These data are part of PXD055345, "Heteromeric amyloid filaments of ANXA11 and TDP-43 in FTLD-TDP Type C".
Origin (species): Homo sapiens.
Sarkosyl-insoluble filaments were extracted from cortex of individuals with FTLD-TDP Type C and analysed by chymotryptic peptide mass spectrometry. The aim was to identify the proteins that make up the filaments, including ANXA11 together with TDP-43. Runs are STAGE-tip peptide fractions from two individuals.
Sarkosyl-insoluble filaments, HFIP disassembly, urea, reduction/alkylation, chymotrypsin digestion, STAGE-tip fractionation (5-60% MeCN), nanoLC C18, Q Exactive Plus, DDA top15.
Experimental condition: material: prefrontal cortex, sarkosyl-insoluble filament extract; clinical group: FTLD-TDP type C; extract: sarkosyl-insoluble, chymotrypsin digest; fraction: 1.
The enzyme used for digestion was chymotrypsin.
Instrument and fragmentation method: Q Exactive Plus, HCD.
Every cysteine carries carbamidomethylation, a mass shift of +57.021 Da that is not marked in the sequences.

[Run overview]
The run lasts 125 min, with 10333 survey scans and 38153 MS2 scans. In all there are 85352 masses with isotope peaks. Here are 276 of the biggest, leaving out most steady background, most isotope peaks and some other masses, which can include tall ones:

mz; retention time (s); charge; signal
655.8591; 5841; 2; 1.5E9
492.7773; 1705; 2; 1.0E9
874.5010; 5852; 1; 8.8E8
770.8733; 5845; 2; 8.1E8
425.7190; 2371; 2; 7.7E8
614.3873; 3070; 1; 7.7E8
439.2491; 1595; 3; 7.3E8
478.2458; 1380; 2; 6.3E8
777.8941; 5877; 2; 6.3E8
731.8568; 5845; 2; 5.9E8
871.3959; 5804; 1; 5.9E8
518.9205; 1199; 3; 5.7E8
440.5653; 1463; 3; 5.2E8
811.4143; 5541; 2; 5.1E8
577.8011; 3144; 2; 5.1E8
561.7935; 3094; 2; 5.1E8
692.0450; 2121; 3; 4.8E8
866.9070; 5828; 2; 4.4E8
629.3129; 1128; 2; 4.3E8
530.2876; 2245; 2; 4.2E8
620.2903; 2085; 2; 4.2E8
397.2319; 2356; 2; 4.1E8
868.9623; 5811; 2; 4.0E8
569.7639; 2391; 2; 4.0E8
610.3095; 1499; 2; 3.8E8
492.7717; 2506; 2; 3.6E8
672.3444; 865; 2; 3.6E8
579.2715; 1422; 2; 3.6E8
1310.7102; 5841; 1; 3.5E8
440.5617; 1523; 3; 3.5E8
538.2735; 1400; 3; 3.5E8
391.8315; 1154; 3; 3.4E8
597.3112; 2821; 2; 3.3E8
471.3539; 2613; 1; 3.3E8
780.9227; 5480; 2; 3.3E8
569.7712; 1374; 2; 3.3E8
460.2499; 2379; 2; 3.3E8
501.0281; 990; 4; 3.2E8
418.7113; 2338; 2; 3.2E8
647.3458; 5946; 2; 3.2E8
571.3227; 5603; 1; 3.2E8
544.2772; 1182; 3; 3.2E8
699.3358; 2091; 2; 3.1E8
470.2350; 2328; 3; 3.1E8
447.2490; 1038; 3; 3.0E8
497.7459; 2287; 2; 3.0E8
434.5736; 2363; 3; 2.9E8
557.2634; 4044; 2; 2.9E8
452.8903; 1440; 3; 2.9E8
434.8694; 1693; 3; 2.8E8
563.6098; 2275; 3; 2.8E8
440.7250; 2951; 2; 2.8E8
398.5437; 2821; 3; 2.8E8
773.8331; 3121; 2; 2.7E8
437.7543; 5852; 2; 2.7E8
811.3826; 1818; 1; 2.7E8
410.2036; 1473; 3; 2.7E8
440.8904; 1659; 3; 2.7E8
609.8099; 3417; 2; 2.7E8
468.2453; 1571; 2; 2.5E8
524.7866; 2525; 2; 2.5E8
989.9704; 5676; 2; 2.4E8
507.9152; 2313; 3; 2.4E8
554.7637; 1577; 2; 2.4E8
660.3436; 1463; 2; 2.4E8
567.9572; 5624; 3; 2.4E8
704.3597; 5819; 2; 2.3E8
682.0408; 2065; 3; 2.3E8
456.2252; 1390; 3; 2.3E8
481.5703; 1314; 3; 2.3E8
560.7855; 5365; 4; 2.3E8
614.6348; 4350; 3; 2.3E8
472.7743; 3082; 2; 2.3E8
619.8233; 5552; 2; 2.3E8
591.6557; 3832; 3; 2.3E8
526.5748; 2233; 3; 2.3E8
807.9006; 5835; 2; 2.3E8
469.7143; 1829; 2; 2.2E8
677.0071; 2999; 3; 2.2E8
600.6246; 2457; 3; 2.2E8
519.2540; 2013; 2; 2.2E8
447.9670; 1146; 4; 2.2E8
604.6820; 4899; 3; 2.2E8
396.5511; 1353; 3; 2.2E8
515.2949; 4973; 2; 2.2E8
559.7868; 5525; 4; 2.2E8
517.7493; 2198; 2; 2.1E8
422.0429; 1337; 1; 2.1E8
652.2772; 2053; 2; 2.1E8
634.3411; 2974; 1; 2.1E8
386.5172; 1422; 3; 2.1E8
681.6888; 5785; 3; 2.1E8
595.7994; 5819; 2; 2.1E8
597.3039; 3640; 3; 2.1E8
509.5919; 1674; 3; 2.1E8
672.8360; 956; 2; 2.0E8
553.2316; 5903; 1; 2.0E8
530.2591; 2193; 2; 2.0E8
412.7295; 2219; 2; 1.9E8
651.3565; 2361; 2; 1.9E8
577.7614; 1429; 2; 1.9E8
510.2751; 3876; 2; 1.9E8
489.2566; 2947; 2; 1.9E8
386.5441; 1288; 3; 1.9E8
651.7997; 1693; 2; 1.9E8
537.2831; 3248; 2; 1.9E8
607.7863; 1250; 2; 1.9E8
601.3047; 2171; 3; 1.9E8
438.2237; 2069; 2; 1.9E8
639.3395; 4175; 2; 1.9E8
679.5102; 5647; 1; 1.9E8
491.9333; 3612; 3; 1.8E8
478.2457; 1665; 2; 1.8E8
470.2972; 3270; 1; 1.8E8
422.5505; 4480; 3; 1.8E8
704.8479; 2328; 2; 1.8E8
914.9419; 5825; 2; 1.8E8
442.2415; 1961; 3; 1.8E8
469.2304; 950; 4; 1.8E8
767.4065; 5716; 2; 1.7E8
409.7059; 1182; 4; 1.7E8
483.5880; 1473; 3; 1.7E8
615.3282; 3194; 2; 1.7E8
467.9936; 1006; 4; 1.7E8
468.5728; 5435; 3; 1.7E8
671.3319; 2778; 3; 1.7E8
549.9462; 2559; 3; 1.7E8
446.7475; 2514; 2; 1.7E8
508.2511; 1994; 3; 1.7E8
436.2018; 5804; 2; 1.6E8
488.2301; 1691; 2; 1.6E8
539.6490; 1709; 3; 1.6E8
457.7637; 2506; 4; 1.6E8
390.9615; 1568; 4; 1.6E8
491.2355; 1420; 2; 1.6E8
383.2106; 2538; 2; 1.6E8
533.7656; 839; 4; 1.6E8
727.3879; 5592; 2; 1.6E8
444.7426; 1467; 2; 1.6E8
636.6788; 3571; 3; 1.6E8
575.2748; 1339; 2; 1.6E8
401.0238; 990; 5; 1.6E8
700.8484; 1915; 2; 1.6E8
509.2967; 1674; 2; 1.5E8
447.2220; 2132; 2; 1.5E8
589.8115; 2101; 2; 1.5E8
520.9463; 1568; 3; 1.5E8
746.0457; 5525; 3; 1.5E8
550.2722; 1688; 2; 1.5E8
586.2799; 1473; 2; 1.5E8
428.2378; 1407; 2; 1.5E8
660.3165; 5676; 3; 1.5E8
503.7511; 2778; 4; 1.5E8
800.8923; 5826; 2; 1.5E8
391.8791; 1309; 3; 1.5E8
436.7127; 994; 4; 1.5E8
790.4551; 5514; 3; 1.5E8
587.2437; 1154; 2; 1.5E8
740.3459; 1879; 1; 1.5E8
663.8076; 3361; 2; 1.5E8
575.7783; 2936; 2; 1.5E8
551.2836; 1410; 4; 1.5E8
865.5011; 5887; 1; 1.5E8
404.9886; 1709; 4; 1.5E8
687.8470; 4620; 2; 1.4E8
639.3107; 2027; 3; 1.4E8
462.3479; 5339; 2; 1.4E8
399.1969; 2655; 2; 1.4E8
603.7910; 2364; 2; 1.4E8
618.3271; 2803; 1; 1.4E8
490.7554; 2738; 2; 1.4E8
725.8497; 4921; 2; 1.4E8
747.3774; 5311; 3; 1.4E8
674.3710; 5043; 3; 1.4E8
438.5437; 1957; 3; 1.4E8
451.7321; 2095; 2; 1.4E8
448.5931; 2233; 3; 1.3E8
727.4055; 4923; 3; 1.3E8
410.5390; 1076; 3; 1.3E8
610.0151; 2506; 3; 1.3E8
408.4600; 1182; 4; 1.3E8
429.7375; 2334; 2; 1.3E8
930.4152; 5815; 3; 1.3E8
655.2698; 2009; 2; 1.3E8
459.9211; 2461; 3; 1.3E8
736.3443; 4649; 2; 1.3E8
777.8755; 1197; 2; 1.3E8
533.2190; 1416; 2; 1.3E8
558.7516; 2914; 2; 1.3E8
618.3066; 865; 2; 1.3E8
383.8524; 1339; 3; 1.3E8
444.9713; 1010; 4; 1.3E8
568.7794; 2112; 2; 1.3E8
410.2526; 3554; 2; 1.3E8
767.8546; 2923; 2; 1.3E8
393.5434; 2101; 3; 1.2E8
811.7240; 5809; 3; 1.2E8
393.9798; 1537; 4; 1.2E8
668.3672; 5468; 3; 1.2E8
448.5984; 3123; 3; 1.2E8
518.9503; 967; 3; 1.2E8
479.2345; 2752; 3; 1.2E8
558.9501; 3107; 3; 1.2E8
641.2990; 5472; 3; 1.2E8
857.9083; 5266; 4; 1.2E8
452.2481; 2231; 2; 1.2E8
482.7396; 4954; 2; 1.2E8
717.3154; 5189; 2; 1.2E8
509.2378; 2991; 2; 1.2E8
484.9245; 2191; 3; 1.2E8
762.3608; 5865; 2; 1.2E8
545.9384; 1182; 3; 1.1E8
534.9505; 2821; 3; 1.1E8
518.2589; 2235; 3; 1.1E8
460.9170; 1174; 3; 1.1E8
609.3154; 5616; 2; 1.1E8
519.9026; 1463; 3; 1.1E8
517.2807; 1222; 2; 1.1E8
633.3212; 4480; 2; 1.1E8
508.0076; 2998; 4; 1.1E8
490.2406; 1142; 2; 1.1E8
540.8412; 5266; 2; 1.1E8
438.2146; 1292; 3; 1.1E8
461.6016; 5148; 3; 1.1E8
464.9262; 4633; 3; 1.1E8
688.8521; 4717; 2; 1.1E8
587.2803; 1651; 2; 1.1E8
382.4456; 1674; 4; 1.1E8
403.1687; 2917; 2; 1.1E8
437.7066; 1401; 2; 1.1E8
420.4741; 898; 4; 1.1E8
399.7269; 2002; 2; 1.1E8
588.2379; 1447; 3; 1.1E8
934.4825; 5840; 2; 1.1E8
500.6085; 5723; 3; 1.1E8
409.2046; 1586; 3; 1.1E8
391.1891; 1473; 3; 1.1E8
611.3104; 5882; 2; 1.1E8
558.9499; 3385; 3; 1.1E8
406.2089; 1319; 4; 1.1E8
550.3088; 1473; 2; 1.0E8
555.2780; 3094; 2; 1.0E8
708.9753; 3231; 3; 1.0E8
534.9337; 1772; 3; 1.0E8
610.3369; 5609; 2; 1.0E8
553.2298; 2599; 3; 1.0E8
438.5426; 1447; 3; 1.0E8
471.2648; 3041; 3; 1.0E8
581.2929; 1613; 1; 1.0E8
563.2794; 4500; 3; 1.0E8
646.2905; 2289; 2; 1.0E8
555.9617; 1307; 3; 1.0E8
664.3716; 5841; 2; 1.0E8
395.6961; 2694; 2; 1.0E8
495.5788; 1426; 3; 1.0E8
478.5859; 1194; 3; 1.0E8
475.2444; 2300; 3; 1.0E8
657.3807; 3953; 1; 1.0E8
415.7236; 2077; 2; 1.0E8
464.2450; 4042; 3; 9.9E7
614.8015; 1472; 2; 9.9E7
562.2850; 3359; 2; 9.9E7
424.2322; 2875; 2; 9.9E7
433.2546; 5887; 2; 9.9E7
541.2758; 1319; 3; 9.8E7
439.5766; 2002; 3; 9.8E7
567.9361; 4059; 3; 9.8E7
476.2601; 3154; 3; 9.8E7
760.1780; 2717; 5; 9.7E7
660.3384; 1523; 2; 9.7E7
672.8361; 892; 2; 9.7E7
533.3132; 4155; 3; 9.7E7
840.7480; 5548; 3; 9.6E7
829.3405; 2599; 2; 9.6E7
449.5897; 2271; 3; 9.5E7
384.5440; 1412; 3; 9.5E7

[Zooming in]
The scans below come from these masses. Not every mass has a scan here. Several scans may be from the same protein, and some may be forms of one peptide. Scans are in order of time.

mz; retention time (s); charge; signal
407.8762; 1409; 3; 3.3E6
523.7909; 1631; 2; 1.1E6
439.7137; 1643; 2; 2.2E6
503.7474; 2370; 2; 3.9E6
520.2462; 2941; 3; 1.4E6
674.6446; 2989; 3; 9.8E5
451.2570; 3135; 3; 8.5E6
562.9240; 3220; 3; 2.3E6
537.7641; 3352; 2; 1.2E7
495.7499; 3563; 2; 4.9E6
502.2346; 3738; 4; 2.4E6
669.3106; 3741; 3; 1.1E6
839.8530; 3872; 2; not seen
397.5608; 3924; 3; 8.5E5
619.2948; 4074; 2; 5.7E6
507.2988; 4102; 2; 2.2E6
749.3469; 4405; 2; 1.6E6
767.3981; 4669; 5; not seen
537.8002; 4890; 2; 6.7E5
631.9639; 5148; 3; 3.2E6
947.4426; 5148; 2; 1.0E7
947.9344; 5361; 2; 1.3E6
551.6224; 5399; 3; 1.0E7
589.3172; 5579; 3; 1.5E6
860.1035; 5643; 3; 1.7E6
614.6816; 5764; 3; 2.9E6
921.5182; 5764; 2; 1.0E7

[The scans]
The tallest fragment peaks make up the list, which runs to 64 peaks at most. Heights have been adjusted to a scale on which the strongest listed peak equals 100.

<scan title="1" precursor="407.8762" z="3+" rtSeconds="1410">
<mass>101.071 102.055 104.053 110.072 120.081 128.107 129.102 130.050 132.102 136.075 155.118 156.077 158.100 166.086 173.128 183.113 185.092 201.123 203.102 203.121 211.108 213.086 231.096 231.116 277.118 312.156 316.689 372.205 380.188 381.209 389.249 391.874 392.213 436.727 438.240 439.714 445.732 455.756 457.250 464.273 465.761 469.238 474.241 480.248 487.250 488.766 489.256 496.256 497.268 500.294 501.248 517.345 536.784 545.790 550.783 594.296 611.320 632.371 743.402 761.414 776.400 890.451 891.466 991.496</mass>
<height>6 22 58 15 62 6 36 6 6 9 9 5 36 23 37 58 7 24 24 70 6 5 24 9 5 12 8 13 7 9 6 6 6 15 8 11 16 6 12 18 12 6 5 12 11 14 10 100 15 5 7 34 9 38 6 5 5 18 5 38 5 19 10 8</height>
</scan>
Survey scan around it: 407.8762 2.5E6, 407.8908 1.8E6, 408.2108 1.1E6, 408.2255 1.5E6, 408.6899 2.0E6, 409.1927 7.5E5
Best hit: MVTEEDKRTL, very strong, 99%
Marked peaks: y8++ 496.256, a2 203.121, internal VT-H2O 183.113, imm. M 104.053, y6 761.414, y9++ 545.790, internal VT-CO 173.128, y4 517.345, internal VT 201.123, internal TE-CO 203.102, internal TE 231.096, imm. E 102.055, y7 890.451, y5 632.371, y7++ 445.732, y7-H2O++ 436.727, y6-H2O++ 372.205, y8-H2O++ 487.250, y9-H2O++ 536.784, b2 231.116, y6++ 381.209, y5++ 316.689, y8 991.496, y3 389.249, y1 132.102, internal TE-H2O 213.086, y6-H2O 743.402

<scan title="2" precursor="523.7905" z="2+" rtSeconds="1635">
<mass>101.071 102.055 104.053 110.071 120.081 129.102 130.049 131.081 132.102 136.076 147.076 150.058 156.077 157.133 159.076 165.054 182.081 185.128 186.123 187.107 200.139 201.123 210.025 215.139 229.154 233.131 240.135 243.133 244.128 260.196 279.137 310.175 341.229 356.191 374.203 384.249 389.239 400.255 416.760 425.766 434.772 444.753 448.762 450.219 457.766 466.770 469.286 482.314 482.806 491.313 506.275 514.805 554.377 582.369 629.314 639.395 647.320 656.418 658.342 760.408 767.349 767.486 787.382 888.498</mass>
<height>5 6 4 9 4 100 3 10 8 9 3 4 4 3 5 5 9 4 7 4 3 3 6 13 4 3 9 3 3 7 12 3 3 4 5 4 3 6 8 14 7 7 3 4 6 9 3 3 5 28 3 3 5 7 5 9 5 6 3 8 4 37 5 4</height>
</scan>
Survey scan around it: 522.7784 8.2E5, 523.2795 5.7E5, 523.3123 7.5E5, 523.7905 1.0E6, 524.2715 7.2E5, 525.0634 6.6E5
Best hit: SAKLEEEKL, very strong, 99%
Marked peaks: a2 131.081, y1 132.102, y6 760.408, y2 260.196, y7++ 444.753, imm. E 102.055, b4 400.255, b2 159.076, y5-H2O 629.314, y5 647.320, b7 787.382, y7 888.498, b6 658.342, y3 389.239
Another precursor seems to contribute: LARQIGKM[+15.9949]L/2 at m/z 523.31, with b2 185.128, y2 279.137, b3 341.229, b4 469.286, b5 582.369, b6 639.395, b7 767.486

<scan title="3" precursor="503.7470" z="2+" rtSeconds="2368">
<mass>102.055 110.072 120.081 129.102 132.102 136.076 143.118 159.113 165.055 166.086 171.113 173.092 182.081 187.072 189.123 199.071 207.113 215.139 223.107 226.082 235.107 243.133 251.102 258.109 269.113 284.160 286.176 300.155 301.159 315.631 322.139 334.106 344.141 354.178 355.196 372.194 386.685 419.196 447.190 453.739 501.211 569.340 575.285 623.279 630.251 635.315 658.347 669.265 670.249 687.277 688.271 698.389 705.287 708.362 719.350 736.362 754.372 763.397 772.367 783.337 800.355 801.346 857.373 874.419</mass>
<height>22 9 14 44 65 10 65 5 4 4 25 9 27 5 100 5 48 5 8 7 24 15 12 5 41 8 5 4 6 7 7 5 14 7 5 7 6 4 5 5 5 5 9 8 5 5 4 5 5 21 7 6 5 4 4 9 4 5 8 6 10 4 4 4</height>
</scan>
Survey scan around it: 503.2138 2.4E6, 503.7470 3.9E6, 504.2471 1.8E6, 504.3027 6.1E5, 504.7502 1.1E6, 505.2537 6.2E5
Best hit: ENKM[+15.9949]EGIGL, very strong, 99%
Marked peaks: y2 189.123, y1 132.102, y2-H2O 171.113, a1 102.055, b6-H2O 687.277, b6-H2O++ 344.141, b7-H2O 800.355, b3 372.194, b5-H2O++ 315.631, b3-H2O 354.178, b2-H2O 226.082, b6-NH3 688.271, y6 635.315, y7 763.397, internal M[+15.9949]EG 334.106, internal M[+15.9949]EGI 447.190, b5-H2O 630.251, b6 705.287, b4-H2O 501.211, internal EGI 300.155, b7-NH3 801.346, b7-CH4SO 754.372, b8-H2O 857.373

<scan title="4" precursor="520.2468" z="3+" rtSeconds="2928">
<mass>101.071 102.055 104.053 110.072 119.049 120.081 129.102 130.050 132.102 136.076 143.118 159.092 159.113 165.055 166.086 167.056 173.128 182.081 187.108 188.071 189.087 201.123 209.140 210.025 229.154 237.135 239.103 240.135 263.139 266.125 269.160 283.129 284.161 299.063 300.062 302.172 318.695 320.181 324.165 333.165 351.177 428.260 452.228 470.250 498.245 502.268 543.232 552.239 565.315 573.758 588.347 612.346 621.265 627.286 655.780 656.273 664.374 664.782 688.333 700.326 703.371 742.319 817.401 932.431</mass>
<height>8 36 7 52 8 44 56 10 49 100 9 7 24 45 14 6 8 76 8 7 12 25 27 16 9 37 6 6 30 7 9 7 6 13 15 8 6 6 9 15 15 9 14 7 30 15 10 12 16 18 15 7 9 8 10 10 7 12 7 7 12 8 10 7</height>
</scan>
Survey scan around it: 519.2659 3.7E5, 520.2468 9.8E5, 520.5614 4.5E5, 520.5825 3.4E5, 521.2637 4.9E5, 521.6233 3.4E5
Best hit: HVNFEDNDNRSVL, very strong, 99%
Marked peaks: imm. H 110.072, y1 132.102, imm. F 120.081, b2 237.135, imm. E 102.055, b4 498.245, a2 209.140, b3-H2O 333.165, y5 588.347, b3 351.177, b11++ 664.782, y6 703.371, b11-H2O++ 655.780, b11-NH3++ 656.273, y7 817.401, b10++ 621.265, b5 627.286, b6 742.319, a4 470.250, y8 932.431

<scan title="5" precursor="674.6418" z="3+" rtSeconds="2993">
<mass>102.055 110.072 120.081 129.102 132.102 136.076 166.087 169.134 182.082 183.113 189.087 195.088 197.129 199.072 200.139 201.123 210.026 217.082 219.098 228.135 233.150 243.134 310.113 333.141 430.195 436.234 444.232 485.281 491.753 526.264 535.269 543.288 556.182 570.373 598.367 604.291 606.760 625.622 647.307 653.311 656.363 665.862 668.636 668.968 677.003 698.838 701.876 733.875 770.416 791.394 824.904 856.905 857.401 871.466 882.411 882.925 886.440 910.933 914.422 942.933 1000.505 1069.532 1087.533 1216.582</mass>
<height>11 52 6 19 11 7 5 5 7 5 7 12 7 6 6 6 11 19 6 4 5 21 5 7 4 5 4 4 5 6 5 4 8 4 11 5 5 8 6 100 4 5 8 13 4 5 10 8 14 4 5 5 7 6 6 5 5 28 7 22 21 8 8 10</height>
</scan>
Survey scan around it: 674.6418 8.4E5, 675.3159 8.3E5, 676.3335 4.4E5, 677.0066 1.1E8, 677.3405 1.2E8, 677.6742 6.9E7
Best hit: HGDMDQKERDVIM[+15.9949]REF, strong, 90%
Marked peaks: precursor-CH4SO+++ 653.311, imm. H 110.072, y15-CH4SO++ 910.933, y15++ 942.933, precursor-NH3+++ 668.968, b2 195.088, imm. E 102.055, y11-CH4SO++ 701.876, b5 556.182, y11++ 733.875, precursor-H2O+++ 668.636, y14++ 914.422, y13++ isotope 857.401, imm. F 120.081, y13++ 856.905, b3 310.113, b10++ 606.760, y1 166.087, y12++ 791.394

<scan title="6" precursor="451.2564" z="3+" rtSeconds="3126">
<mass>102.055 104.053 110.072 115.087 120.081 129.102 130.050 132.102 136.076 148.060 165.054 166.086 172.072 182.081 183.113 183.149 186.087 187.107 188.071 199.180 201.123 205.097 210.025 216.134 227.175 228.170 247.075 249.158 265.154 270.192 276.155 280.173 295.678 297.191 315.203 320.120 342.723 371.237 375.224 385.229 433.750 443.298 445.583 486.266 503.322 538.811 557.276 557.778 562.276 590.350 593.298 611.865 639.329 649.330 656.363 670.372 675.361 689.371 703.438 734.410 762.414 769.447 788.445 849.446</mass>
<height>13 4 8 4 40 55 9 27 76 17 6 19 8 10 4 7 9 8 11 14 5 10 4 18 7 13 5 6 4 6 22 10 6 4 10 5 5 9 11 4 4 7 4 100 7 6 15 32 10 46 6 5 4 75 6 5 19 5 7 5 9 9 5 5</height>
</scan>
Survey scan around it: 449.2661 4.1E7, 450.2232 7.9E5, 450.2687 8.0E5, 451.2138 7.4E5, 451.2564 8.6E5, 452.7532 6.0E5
Best hit: RLTDYISKVKE, very strong, 99%
Marked peaks: b4 486.266, imm. Y 136.076, b5 649.330, y5 590.350, y2 276.155, internal SK 216.134, y1 148.060, internal KV 228.170, imm. E 102.055, y3 375.224, internal SKV 315.203, y1-H2O 130.050, b6 762.414, b3 371.237, internal SKVK 443.298, y6 703.438, y4 503.322, y5++ 295.678, b2 270.192, b9++ 538.811, internal IS 201.123, b7 849.446, internal IS-H2O 183.113, y7++ 433.750, internal SKV-H2O 297.191, precursor-NH3+++ 445.583

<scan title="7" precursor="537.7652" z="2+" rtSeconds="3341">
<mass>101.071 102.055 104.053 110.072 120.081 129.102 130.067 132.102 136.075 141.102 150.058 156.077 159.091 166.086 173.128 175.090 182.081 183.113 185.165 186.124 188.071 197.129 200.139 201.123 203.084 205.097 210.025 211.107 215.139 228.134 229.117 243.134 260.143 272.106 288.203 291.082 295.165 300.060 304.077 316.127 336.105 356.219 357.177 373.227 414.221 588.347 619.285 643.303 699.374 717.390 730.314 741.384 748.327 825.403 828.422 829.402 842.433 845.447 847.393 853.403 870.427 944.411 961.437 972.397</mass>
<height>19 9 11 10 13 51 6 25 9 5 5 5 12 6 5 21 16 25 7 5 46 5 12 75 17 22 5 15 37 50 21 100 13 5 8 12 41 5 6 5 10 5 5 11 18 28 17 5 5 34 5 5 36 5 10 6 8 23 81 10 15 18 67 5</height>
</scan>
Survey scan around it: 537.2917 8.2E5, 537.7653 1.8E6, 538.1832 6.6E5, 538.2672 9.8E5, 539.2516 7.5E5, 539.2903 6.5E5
Best hit: INVEREEW, very strong, 99%
Marked peaks: y6 847.393, y7 961.437, b2 228.134, y5 748.327, y1 205.097, y7-NH3 944.411, y4 619.285, b2-NH3 211.107, b7 870.427, a2 200.139, imm. W 159.091, b7-NH3 853.403, imm. E 102.055, a7 842.433, y5-H2O 730.314, y2-H2O 316.127, b6 741.384

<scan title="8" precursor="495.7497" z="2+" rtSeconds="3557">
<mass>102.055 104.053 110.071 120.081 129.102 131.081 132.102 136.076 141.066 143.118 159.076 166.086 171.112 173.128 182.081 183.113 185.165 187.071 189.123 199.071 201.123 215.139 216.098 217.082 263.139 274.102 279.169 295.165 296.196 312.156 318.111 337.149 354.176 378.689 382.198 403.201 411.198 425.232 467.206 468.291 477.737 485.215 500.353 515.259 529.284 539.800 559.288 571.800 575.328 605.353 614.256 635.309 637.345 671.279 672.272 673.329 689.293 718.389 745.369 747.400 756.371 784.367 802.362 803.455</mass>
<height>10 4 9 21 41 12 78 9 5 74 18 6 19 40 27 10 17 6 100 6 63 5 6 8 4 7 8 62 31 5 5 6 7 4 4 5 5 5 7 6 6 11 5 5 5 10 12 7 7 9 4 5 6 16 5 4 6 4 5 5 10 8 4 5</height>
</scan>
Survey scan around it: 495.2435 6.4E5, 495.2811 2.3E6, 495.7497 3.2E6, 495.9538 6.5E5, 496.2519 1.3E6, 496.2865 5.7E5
Relative to scan 3, this peptide measures about 15.99 Da lighter. The peaks in common include scan 3's y1 and y2. Shifted by that mass: that scan's b6 to 689.293, y7 to 747.400.
Best hit: ENKMEGIGL, very strong, 99%
Marked peaks: y2 189.123, y1 132.102, y2-H2O 171.112, b6-H2O 671.279, b4-H2O 485.215, a1 102.055, b7-H2O 784.367, b3-H2O 354.176, a2 216.098, b6 689.293, y7 747.400, b6-NH3 672.272, internal MEG 318.111, b5-H2O 614.256, imm. M 104.053

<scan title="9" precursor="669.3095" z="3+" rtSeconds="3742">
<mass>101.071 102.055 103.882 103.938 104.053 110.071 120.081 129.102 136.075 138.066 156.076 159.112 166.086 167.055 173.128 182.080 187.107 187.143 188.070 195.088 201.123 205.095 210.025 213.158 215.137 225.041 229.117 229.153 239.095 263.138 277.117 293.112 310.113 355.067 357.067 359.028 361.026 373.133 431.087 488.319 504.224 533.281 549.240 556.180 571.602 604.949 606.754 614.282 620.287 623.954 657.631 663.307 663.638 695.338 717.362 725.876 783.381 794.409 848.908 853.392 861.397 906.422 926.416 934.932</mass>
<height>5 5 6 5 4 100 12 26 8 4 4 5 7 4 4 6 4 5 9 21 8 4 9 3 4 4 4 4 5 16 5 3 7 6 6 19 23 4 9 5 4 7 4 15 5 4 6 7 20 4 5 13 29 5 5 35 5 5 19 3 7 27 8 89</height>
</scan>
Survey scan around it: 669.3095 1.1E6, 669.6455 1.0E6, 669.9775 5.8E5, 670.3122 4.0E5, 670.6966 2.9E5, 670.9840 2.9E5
Relative to scan 5, the neutral mass is about 16.00 Da lighter. Shared peaks include that scan's b2, b3, b5, b10++ and y1. Moved by the same mass, divided by the ion's charge: scan 5's y11++ to 725.876, y12++ to 783.381, y13++ to 848.908, y14++ to 906.422, y15++ to 934.932.
Best hit: HGDMDQKERDVIMREF, very strong, 99%
Marked peaks: imm. H 110.071, y15++ 934.932, y11++ 725.876, precursor-NH3+++ 663.638, y14++ 906.422, b2 195.088, y13++ 848.908, b5 556.180, precursor-H2O+++ 663.307, imm. F 120.081, y15-NH3++ 926.416, y1 166.086, b3 310.113, y8++ 533.281, b10++ 606.754, y2-H2O 277.117, imm. Q 101.071, imm. E 102.055, y12++ 783.381, y11-NH3++ 717.362, imm. M 104.053, b9++ 549.240, internal VI 213.158

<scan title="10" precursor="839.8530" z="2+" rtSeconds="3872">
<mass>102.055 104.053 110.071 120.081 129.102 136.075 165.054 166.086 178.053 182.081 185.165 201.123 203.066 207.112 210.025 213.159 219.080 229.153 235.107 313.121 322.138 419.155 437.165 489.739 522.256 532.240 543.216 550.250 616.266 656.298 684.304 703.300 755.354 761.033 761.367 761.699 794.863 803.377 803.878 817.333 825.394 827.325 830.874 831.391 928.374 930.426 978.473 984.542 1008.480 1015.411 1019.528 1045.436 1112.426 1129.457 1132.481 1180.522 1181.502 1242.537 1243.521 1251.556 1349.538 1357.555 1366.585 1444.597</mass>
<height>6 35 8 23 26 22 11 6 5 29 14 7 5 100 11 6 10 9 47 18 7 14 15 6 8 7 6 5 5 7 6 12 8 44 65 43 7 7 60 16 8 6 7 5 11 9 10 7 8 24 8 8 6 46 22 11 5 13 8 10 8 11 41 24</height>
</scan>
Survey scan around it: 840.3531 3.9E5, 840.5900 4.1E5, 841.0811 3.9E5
Best hit: SFSDLNSTRGDADMY, very strong, 99%
Marked peaks: a2 207.112, b2 235.107, y10 1129.457, b13 1366.585, imm. M 104.053, y1 182.081, y9 1015.411, y13 1444.597, imm. F 120.081, imm. Y 136.075, y2 313.121, b4 437.165, b4-H2O 419.155, y11 1242.537, y8 928.374, b11 1180.522, y12 1357.555, b12 1251.556, a5 522.256, b9 1008.480, b5-H2O 532.240, b3 322.138, y7 827.325, y10-NH3 1112.426, internal SD 203.066, b5 550.250

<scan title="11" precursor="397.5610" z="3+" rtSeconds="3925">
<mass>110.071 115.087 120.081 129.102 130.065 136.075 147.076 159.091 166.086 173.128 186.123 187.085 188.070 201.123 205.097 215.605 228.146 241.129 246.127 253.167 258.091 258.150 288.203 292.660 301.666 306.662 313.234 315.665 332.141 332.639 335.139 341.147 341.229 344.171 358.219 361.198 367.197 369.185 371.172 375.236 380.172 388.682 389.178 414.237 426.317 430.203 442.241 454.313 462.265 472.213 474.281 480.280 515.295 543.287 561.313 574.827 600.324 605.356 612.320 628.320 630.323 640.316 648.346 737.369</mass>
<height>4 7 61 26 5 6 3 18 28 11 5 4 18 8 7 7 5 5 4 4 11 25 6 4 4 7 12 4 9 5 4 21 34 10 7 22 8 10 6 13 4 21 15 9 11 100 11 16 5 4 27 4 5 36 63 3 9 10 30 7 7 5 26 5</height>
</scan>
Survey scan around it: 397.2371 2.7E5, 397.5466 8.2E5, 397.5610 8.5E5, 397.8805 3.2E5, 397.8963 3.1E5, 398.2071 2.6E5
Best hit: RAILPCIKGY, weak, 60%; alternatively RAIIPCIKGY, very weak, 30%
I/L variants: identical fragment masses.
Marked peaks (top candidate): b3 341.229, b4 454.313, a3 313.234, a4 426.317, y6++ 369.185, y3 367.197, imm. Y 136.075, y6 737.369, y5 640.316, b2 228.146, y4 480.280

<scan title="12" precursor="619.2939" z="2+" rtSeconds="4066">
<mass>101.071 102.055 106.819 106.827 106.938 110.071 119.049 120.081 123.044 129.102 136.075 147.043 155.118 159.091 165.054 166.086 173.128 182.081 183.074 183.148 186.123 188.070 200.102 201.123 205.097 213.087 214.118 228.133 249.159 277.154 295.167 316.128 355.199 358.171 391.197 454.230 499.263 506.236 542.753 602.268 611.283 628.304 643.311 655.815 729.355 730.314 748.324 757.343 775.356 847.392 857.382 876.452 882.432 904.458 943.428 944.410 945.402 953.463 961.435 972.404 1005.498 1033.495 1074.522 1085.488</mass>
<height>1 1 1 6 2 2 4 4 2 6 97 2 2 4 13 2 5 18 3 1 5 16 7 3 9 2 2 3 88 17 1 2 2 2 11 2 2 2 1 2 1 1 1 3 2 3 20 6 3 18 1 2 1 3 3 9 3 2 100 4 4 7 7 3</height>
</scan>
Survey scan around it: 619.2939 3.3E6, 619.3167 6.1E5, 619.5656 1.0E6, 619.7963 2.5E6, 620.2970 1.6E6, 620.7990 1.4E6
Compared with scan 7, the neutral mass is about 163.06 Da heavier. The peaks in common include scan 7's y1, y5, y6 and y7. Moved by the same mass: scan 7's b2 to 391.197 (b3 here), b6 to 904.458 (b7 here), b7 to 1033.495 (b8 here).
Best hit: YINVEREEW, very strong, 99%
Marked peaks: y7 961.435, imm. Y 136.075, a2 249.159, y5 748.324, y6 847.392, b2 277.154, b3 391.197, y7-NH3 944.410, y1 205.097, b8 1033.495, y8 1074.522, internal NV-CO 186.123, imm. W 159.091, a8 1005.498, y7-H2O 943.428, b7 904.458, internal IN 228.133, y5-H2O 730.314, y2-H2O 316.128, internal NVER 499.263, internal NV 214.118, a7 876.452, imm. E 102.055

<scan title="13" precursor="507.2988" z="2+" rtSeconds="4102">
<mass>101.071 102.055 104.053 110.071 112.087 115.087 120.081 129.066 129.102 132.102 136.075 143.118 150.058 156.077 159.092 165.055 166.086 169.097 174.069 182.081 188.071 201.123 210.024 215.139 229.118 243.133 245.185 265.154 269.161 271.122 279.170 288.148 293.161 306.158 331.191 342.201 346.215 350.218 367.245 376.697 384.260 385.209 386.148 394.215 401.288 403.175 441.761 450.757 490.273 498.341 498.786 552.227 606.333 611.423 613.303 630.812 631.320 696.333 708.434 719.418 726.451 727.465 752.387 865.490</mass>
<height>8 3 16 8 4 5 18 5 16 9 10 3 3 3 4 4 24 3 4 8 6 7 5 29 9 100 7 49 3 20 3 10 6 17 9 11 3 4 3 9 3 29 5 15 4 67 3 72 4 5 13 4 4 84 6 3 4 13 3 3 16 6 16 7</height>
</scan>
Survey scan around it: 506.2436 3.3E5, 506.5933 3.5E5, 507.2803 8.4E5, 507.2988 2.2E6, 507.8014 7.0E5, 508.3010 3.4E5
Best hit: MRDPIRIL, very strong, 99%
Marked peaks: y5 611.423, b3 403.175, b6++ 385.209, b2-NH3 271.122, y6 726.451, b6-NH3 752.387, imm. M 104.053, precursor-NH3++ 498.786, b2 288.148, y1 132.102, b6-NH3++ 376.697, y2 245.185, b3-NH3 386.148, y3 401.288, imm. R-NH3 112.087, y6-H2O 708.434, y3-NH3 384.260, internal PIR 367.245

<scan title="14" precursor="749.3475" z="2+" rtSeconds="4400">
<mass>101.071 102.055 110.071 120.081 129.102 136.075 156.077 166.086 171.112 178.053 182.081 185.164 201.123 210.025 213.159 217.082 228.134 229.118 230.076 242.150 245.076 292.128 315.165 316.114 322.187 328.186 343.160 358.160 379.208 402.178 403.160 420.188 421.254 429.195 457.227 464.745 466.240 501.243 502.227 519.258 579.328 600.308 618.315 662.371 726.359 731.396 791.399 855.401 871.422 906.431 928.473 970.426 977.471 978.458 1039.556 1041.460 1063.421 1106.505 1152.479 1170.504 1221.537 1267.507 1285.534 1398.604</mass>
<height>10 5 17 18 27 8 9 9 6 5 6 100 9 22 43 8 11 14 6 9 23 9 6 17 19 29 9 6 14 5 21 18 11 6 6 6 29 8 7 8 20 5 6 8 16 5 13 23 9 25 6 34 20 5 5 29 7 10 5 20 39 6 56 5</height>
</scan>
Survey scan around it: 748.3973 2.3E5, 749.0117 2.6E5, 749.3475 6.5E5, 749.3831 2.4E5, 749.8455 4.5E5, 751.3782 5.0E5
Best hit: VLDEADEM[+15.9949]LSRGF, very strong, 99%
Marked peaks: a2 185.164, y11 1285.534, b2 213.159, y11-CH4SO 1221.537, y8 970.426, y9 1041.460, y4 466.240, b3 328.186, y8-CH4SO 906.431, y7 855.401, internal DE 245.076, y10 1170.504, y5 579.328, y9-CH4SO 977.471, imm. F 120.081, internal DEA 316.114, y6 726.359, y3 379.208, internal LD 229.118, y7-CH4SO 791.399, y10-CH4SO 1106.505, y1 166.086, internal LS 201.123, internal DE-CO 217.082, internal LDE 358.160, b4 457.227, internal LDEA 429.195, imm. E 102.055

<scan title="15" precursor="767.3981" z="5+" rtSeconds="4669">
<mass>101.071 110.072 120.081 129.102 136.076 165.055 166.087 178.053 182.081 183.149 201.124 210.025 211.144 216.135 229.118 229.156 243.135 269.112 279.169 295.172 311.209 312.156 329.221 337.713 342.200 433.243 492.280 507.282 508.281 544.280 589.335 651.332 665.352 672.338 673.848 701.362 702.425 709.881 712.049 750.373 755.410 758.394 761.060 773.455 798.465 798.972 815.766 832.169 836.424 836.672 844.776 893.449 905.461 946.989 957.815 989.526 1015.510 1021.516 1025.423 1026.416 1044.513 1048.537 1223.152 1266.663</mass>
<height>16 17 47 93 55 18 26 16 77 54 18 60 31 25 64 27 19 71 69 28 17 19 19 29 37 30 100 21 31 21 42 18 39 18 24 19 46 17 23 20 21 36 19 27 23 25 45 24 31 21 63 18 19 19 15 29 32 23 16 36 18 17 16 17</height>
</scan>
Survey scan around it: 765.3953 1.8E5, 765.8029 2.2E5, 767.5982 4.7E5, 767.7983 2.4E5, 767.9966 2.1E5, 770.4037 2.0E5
Best hit: SKLYPIAN[+0.9840]GNNQSPVDIKTSETKHDTSLKPISVSY, weak, 55%; alternatively SKLYPIANGN[+0.9840]NQSPVDIKTSETKHDTSLKPISVSY, very weak, 15%; alternatively SKLYPIANGNN[+0.9840]QSPVDIKTSETKHDTSLKPISVSY, very weak, 10%
The doubt is over which residue is modified.
Marked peaks (top candidate): b4 492.280, y1 182.081, y2 269.112, internal DI 229.118, y23+++ 844.776, imm. Y 136.076, internal PI-CO 183.149, b6 702.425, y22+++ 815.766, b5 589.335, y6 665.352, internal PI 211.144, b5++ 295.172, b7 773.455, b2 216.135, y12++ 673.848, b19++ 1021.516, y19+++ 712.049, y17++ 946.989, b3 329.221, internal PVD 312.156, b12++ 651.332, internal SL 201.124, y29+++ 1044.513, y23++ 1266.663, b3-H2O 311.209, imm. H 110.072, imm. Q 101.071, y22++ 1223.152

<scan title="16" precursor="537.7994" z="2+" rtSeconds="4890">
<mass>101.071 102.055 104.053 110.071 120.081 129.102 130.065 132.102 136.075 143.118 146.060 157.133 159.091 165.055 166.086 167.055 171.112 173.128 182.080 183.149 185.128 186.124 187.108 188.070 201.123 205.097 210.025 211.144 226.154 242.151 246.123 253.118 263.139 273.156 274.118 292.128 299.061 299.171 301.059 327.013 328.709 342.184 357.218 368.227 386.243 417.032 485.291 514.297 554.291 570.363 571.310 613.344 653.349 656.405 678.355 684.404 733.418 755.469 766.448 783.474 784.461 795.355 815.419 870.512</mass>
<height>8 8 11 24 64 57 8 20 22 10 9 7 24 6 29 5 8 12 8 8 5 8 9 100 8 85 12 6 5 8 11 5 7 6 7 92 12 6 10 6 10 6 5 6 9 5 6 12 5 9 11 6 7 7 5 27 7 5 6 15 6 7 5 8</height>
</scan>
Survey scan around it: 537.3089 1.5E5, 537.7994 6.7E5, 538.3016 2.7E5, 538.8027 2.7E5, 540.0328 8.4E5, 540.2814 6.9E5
Best hit: SGKLQGIVSW, very strong, 99%
Marked peaks: y2 292.128, y1 205.097, b7 684.404, imm. W 159.091, b8 783.474, b5 514.297, b6 571.310, b4 386.243, imm. Q 101.071, b9 870.512, y2-H2O 274.118, a7 656.405, internal LQG 299.171, b8-NH3 766.448, b4-H2O 368.227, b3 273.156, b6-NH3 554.291

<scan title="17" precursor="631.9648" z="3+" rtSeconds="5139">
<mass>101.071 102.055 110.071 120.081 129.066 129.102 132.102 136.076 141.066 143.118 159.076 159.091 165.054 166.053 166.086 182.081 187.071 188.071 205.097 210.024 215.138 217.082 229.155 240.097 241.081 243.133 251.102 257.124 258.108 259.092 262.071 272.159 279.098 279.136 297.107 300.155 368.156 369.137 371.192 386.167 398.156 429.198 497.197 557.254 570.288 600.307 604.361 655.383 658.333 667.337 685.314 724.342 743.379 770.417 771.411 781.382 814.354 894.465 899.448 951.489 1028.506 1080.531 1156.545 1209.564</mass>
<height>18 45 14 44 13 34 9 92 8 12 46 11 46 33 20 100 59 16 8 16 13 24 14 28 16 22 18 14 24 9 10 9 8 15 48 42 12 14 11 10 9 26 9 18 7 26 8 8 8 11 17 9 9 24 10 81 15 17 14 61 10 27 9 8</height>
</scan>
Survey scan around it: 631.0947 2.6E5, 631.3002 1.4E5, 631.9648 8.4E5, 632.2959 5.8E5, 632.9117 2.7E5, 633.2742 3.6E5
Best hit: DALEQQEEGINRLTDY, very strong, 99%
Marked peaks: y1 182.081, imm. Y 136.076, y6 781.382, y8 951.489, b2 187.071, y2 297.107, a2 159.076, imm. E 102.055, b3 300.155, internal EQ-H2O 240.097, y9 1080.531, b4 429.198, internal TD 217.082, internal EQ 258.108, internal LE 243.133, imm. Q 101.071, b5 557.254, y7 894.465, b6 685.314, internal EE-H2O 241.081, b7 814.354, internal QQ 257.124, internal LT 215.138, internal EQQ-H2O 368.156, internal LEQ 371.192, y5 667.337, internal EQQ 386.167, a3 272.159, y3 398.156, internal EE 259.092, y12-H2O++ 724.342, y2-H2O 279.098, y10 1209.564

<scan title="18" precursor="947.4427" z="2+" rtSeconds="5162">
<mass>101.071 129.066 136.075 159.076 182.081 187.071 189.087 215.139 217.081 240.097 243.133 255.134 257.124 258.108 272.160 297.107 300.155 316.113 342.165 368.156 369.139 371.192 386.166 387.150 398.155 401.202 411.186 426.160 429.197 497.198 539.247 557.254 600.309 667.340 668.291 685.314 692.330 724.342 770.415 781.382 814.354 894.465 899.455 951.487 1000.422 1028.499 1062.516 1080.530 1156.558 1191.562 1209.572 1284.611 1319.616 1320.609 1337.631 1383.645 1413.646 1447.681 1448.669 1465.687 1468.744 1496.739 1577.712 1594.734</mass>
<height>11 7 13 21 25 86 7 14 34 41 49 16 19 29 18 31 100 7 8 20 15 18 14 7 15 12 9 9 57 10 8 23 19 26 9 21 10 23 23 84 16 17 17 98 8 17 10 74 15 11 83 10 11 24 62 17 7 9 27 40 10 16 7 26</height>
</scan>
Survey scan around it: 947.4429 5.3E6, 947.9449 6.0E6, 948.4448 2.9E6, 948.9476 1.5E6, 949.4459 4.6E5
Same neutral mass as scan 17, at another charge and at about the same time. The peaks in common include that scan's y2, y3, y5, y6, y7, y8, y9 and y10.
Best hit: DALEQQEEGINRLTDY, very strong, 99%
Marked peaks: b3 300.155, y8 951.487, b2 187.071, y6 781.382, y10 1209.572, y9 1080.530, y11 1337.631, b4 429.197, internal LE 243.133, internal EQ-H2O 240.097, y12 1465.687, internal TD 217.081, y2 297.107, internal EQ 258.108, y12-NH3 1448.669, y13 1594.734, y5 667.340, y1 182.081, y11-NH3 1320.609, y12-H2O++ 724.342, b5 557.254, b6 685.314, a2 159.076, internal EQQ-H2O 368.156, internal QQ 257.124, internal LEQ 371.192, a3 272.160, b12 1383.645, y7 894.465, b13 1496.739, b7 814.354, internal QEE-H2O 369.139, y3 398.155, internal LT 215.139, internal EQQ 386.166, imm. Y 136.075, a4 401.202, y11-H2O 1319.616, y10-H2O 1191.562, imm. Q 101.071, b12++ 692.330, y9-H2O 1062.516, a13 1468.744, b4-H2O 411.186, b6-NH3 668.291, y12-H2O 1447.681, b9 1000.422, b5-H2O 539.247, internal QEE 387.150, y13-NH3 1577.712, internal EEG 316.113, internal TD-CO 189.087

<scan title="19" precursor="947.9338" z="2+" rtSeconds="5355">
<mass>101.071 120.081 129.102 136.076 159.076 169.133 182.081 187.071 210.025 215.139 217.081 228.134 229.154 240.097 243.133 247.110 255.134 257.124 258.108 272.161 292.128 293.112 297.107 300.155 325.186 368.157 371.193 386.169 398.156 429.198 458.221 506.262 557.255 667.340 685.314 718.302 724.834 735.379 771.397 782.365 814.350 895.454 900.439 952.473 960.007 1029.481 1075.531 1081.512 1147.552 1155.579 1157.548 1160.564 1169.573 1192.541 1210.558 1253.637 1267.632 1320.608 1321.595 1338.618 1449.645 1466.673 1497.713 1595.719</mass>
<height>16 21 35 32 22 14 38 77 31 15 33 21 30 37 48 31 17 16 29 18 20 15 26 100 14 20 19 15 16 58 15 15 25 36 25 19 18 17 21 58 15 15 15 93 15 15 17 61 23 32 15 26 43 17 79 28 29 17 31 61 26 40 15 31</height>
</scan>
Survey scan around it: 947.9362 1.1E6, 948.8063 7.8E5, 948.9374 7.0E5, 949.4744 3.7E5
Compared with scan 17, this peptide measures about 0.98 Da heavier. Shared peaks include that scan's b4, b5, b6, b7, y1, y2, y3 and y5. Shifted by that mass: that scan's y6 to 782.365, y7 to 895.454, y8 to 952.473, y9 to 1081.512, y10 to 1210.558.
Best hit: DALEQQEEGIN[+0.9840]RLTDY, very strong, 99%
Marked peaks: b3 300.155, y8 952.473, y10 1210.558, b2 187.071, y9 1081.512, y11 1338.618, y6 782.365, b4 429.198, internal LE 243.133, y12 1466.673, y1 182.081, internal EQ-H2O 240.097, y5 667.340, internal TD 217.081, imm. Y 136.076, y11-NH3 1321.595, y13 1595.719, internal EQ 258.108, y2 297.107, y12-NH3 1449.645, b5 557.255, b6 685.314, a2 159.076, internal EQQ-H2O 368.157, internal LEQ 371.193, a3 272.161, y12-H2O++ 724.834, y10-H2O 1192.541, y11-H2O 1320.608, imm. Q 101.071, internal QQ 257.124, y3 398.156, internal LT 215.139, b7 814.350, y7 895.454, b13 1497.713, internal EQQ 386.169

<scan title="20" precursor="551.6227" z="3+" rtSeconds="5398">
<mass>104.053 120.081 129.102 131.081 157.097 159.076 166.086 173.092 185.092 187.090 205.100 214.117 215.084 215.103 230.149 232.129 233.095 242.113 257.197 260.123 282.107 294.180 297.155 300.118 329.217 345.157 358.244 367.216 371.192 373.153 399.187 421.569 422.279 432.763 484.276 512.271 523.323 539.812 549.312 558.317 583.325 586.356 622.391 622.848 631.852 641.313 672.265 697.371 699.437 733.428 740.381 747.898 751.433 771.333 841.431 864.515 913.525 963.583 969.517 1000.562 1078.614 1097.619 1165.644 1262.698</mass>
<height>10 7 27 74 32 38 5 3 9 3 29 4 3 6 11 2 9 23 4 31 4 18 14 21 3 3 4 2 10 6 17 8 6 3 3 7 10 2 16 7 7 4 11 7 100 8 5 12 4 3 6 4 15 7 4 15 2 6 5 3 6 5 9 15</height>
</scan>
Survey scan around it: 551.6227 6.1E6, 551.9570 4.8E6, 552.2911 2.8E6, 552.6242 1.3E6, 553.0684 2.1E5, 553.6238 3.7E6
Best hit: SATMPSDVLEVTKKF, very strong, 99%
Marked peaks: y11++ 631.852, a2 131.081, b2 159.076, internal PS-CO 157.097, b3 260.123, internal TM-CO 205.100, b3-H2O 242.113, internal PSD 300.118, y2 294.180, internal PSDV 399.187, y6 751.433, y11 1262.698, y7 864.515, y12++ 697.371, y5 622.391, internal TK 230.149, imm. M 104.053, y4 523.323, internal TM 233.095, internal PS 185.092, y10 1165.644, internal PSDVLE 641.313, imm. F 120.081, y11-H2O++ 622.848, internal PSDVL 512.271, b8-H2O 771.333, y10++ 583.325, y9 1078.614, y3 422.279, internal DV 215.103, y8 963.583, b4-H2O 373.153, b7-H2O 672.265, y1 166.086, internal PSD-H2O 282.107, y13++ 747.898, internal KK 257.197, internal TKK 358.244, internal TM-H2O 215.084, y6-H2O 733.428, y7++ 432.763, internal VTK 329.217, internal AT 173.092, y6-H2O++ 367.216, y9++ 539.812, a3 232.129

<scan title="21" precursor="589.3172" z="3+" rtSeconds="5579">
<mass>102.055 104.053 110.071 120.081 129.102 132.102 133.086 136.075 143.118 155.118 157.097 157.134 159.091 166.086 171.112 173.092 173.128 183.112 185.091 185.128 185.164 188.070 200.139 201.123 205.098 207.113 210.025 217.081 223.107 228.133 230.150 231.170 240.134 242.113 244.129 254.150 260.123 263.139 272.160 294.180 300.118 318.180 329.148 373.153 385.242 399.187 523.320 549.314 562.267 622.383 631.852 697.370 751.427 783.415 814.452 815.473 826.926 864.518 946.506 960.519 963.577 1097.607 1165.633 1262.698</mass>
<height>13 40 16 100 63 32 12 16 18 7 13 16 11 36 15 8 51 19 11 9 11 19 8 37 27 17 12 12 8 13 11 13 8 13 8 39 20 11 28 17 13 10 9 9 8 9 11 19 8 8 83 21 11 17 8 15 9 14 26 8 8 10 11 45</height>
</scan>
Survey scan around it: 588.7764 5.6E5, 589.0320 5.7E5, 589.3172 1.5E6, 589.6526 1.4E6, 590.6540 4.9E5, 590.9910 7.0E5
Relative to scan 20, this peptide measures about 113.08 Da heavier. Shared peaks include that scan's y5, y6, y7, y8, y10, y11, y11++ and y12++. Moved by the same mass: scan 20's b2 to 272.160 (b3 here).
Best hit: LSATMPSDVLEVTKKF, very strong, 99%
Marked peaks: imm. F 120.081, y11++ 631.852, a2 173.128, y11 1262.698, imm. M 104.053, b3-H2O 254.150, b2 201.123, y1 166.086, b3 272.160, y12++ 697.370, internal SAT 260.123, b2-H2O 183.112, y14++ 783.415, y2 294.180, y7 864.518, internal PSD 300.118, internal PS-CO 157.097, imm. E 102.055, internal SAT-H2O 242.113, y6 751.427, internal TK 230.150, y10 1165.633, internal PS 185.091, y4 523.320, internal PSDV 399.187, y15++ 826.926, y5 622.383, y8 963.577, internal AT 173.092

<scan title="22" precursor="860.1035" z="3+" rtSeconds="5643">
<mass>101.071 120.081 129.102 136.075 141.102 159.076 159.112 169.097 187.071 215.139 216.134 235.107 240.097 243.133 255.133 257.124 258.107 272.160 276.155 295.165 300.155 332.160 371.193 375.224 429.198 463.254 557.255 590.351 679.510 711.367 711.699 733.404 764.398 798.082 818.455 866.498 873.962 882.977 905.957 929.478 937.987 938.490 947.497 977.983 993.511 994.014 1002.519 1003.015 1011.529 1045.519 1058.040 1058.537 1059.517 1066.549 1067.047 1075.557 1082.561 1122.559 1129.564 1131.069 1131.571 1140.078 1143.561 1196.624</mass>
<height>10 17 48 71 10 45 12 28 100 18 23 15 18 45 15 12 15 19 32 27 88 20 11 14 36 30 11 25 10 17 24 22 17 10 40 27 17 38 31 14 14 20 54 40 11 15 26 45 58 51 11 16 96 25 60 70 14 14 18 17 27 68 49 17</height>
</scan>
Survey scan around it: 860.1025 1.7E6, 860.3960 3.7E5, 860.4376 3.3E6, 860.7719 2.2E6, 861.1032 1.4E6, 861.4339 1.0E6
Compared with scan 17, this peptide measures about 684.42 Da heavier. Recurring here: scan 17's b2, b3, b4 and b5. Shifted by that mass: scan 17's y1 to 866.498 (y7 here).
Best hit: DALEQQEEGINRLTDYISKVKE, very strong, 99%
Marked peaks: b2 187.071, b3 300.155, imm. Y 136.075, y18++ 1075.557, y19++ 1140.078, y18-NH3++ 1067.047, y17++ 1011.529, y16++ 947.497, b20-NH3++ 1143.561, internal LE 243.133, y17-NH3++ 1003.015, a2 159.076, y14++ 818.455, y15++ 882.977, b4 429.198, y2 276.155, y19-NH3++ 1131.571, y7 866.498, y17-H2O++ 1002.519, y5 590.351, y18-H2O++ 1066.549, internal SK 216.134, y12++ 733.404, y16-H2O++ 938.490, a3 272.160, internal EQ-H2O 240.097, internal LT 215.139, y20++ 1196.624, y19-H2O++ 1131.069, internal EQ 258.107, y3 375.224, internal QQ 257.124, b5 557.255, internal LEQ 371.193, imm. Q 101.071, y20+++ 798.082

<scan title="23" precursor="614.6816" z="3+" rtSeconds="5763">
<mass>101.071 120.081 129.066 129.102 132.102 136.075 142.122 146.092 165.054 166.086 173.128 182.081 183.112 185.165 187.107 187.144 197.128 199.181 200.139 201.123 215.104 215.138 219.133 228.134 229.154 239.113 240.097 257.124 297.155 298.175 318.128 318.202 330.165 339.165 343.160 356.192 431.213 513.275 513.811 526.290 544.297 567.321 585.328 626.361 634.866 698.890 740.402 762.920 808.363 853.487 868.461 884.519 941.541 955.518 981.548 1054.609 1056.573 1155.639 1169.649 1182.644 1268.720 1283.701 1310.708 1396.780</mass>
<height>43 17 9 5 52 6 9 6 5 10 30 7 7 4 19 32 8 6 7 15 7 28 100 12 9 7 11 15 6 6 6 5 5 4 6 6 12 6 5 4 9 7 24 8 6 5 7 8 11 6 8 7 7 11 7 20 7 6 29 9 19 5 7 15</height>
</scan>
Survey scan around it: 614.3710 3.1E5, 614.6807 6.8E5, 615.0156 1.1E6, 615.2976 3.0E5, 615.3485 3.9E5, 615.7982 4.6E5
Best hit: ITTDLLARGIDVQQVSL, very strong, 99%
Marked peaks: y2 219.133, y1 132.102, imm. Q 101.071, a2 187.144, b11 1169.649, b2 215.138, b11++ 585.328, b12 1268.720, internal VS 187.107, b13 1396.780, y2-H2O 201.123, internal QQ 257.124, b4 431.213, internal VQ 228.134, b5 544.297, b14++ 762.920, b2-H2O 197.128, b8 884.519, internal VQ-CO 200.139, internal DV 215.104, b9 941.541, b3-H2O 298.175, internal TTD 318.128, internal DVQ 343.160, b12++ 634.866, internal VQQ 356.192, internal TDL 330.165, b13++ 698.890, y3 318.202, b5-H2O 526.290

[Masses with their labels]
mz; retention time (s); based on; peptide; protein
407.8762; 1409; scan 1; MVTEEDKRTL; EIF4A1
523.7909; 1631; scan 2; SAKLEEEKL; COPB1
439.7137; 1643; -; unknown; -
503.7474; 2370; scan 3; ENKM[+15.9949]EGIGL; ARL6IP5
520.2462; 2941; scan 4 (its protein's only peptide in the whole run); HVNFEDNDNRSVL; CA1 (rests on one peptide)
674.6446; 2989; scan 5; HGDMDQKERDVIM[+15.9949]REF; EIF4A1 (or a close relative)
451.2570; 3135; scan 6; RLTDYISKVKE; ARL6IP5
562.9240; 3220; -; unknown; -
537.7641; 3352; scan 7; INVEREEW; EIF4A1 (or a close relative)
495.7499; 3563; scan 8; ENKMEGIGL; ARL6IP5
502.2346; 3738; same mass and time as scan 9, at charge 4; HGDMDQKERDVIMREF; EIF4A1 (or a close relative)
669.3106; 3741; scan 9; HGDMDQKERDVIMREF; EIF4A1 (or a close relative)
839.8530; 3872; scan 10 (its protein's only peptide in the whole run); SFSDLNSTRGDADMY; EMD (rests on one peptide)
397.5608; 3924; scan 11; RAILPCIKGY (I or L uncertain); EIF4A1 (or a close relative)
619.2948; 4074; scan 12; YINVEREEW; EIF4A1 (or a close relative)
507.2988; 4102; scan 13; MRDPIRIL; EIF4A1 (or a close relative)
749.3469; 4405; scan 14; VLDEADEM[+15.9949]LSRGF; EIF4A1 (or a close relative)
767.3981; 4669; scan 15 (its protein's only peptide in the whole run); SKLYPIAN[+0.9840]GNNQSPVDIKTSETKHDTSLKPISVSY (uncertain); CA1, if the peptide is right (rests on one peptide)
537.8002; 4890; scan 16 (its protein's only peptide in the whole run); SGKLQGIVSW; PRSS1 of Bos taurus, a contaminant (rests on one peptide)
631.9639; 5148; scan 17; DALEQQEEGINRLTDY; ARL6IP5
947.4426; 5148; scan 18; DALEQQEEGINRLTDY; ARL6IP5
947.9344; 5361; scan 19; DALEQQEEGIN[+0.9840]RLTDY; ARL6IP5
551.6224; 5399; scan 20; SATMPSDVLEVTKKF; EIF4A1
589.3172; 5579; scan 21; LSATMPSDVLEVTKKF; EIF4A1
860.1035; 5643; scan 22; DALEQQEEGINRLTDYISKVKE; ARL6IP5
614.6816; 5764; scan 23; ITTDLLARGIDVQQVSL; EIF4A1 (or a close relative)
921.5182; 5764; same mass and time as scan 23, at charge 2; ITTDLLARGIDVQQVSL; EIF4A1 (or a close relative)

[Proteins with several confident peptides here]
- Scans 1, 5, 7, 9, 11, 12, 13, 14, 20, 21 and 23: 10 peptides of Eukaryotic initiation factor 4A-I (EIF4A1, P60842). These scans cover residues 61-70, 180-192, 212-235, 250-258, 303-318, 327-343 and 375-384 of its 406 residues. 7 of the peptides could also come from a close relative.
- Scans 3, 6, 8, 17, 18, 19 and 22: 4 peptides of PRA1 family protein 3 (ARL6IP5, O75915). These scans cover residues 149-157 and 167-188 of its 188 residues.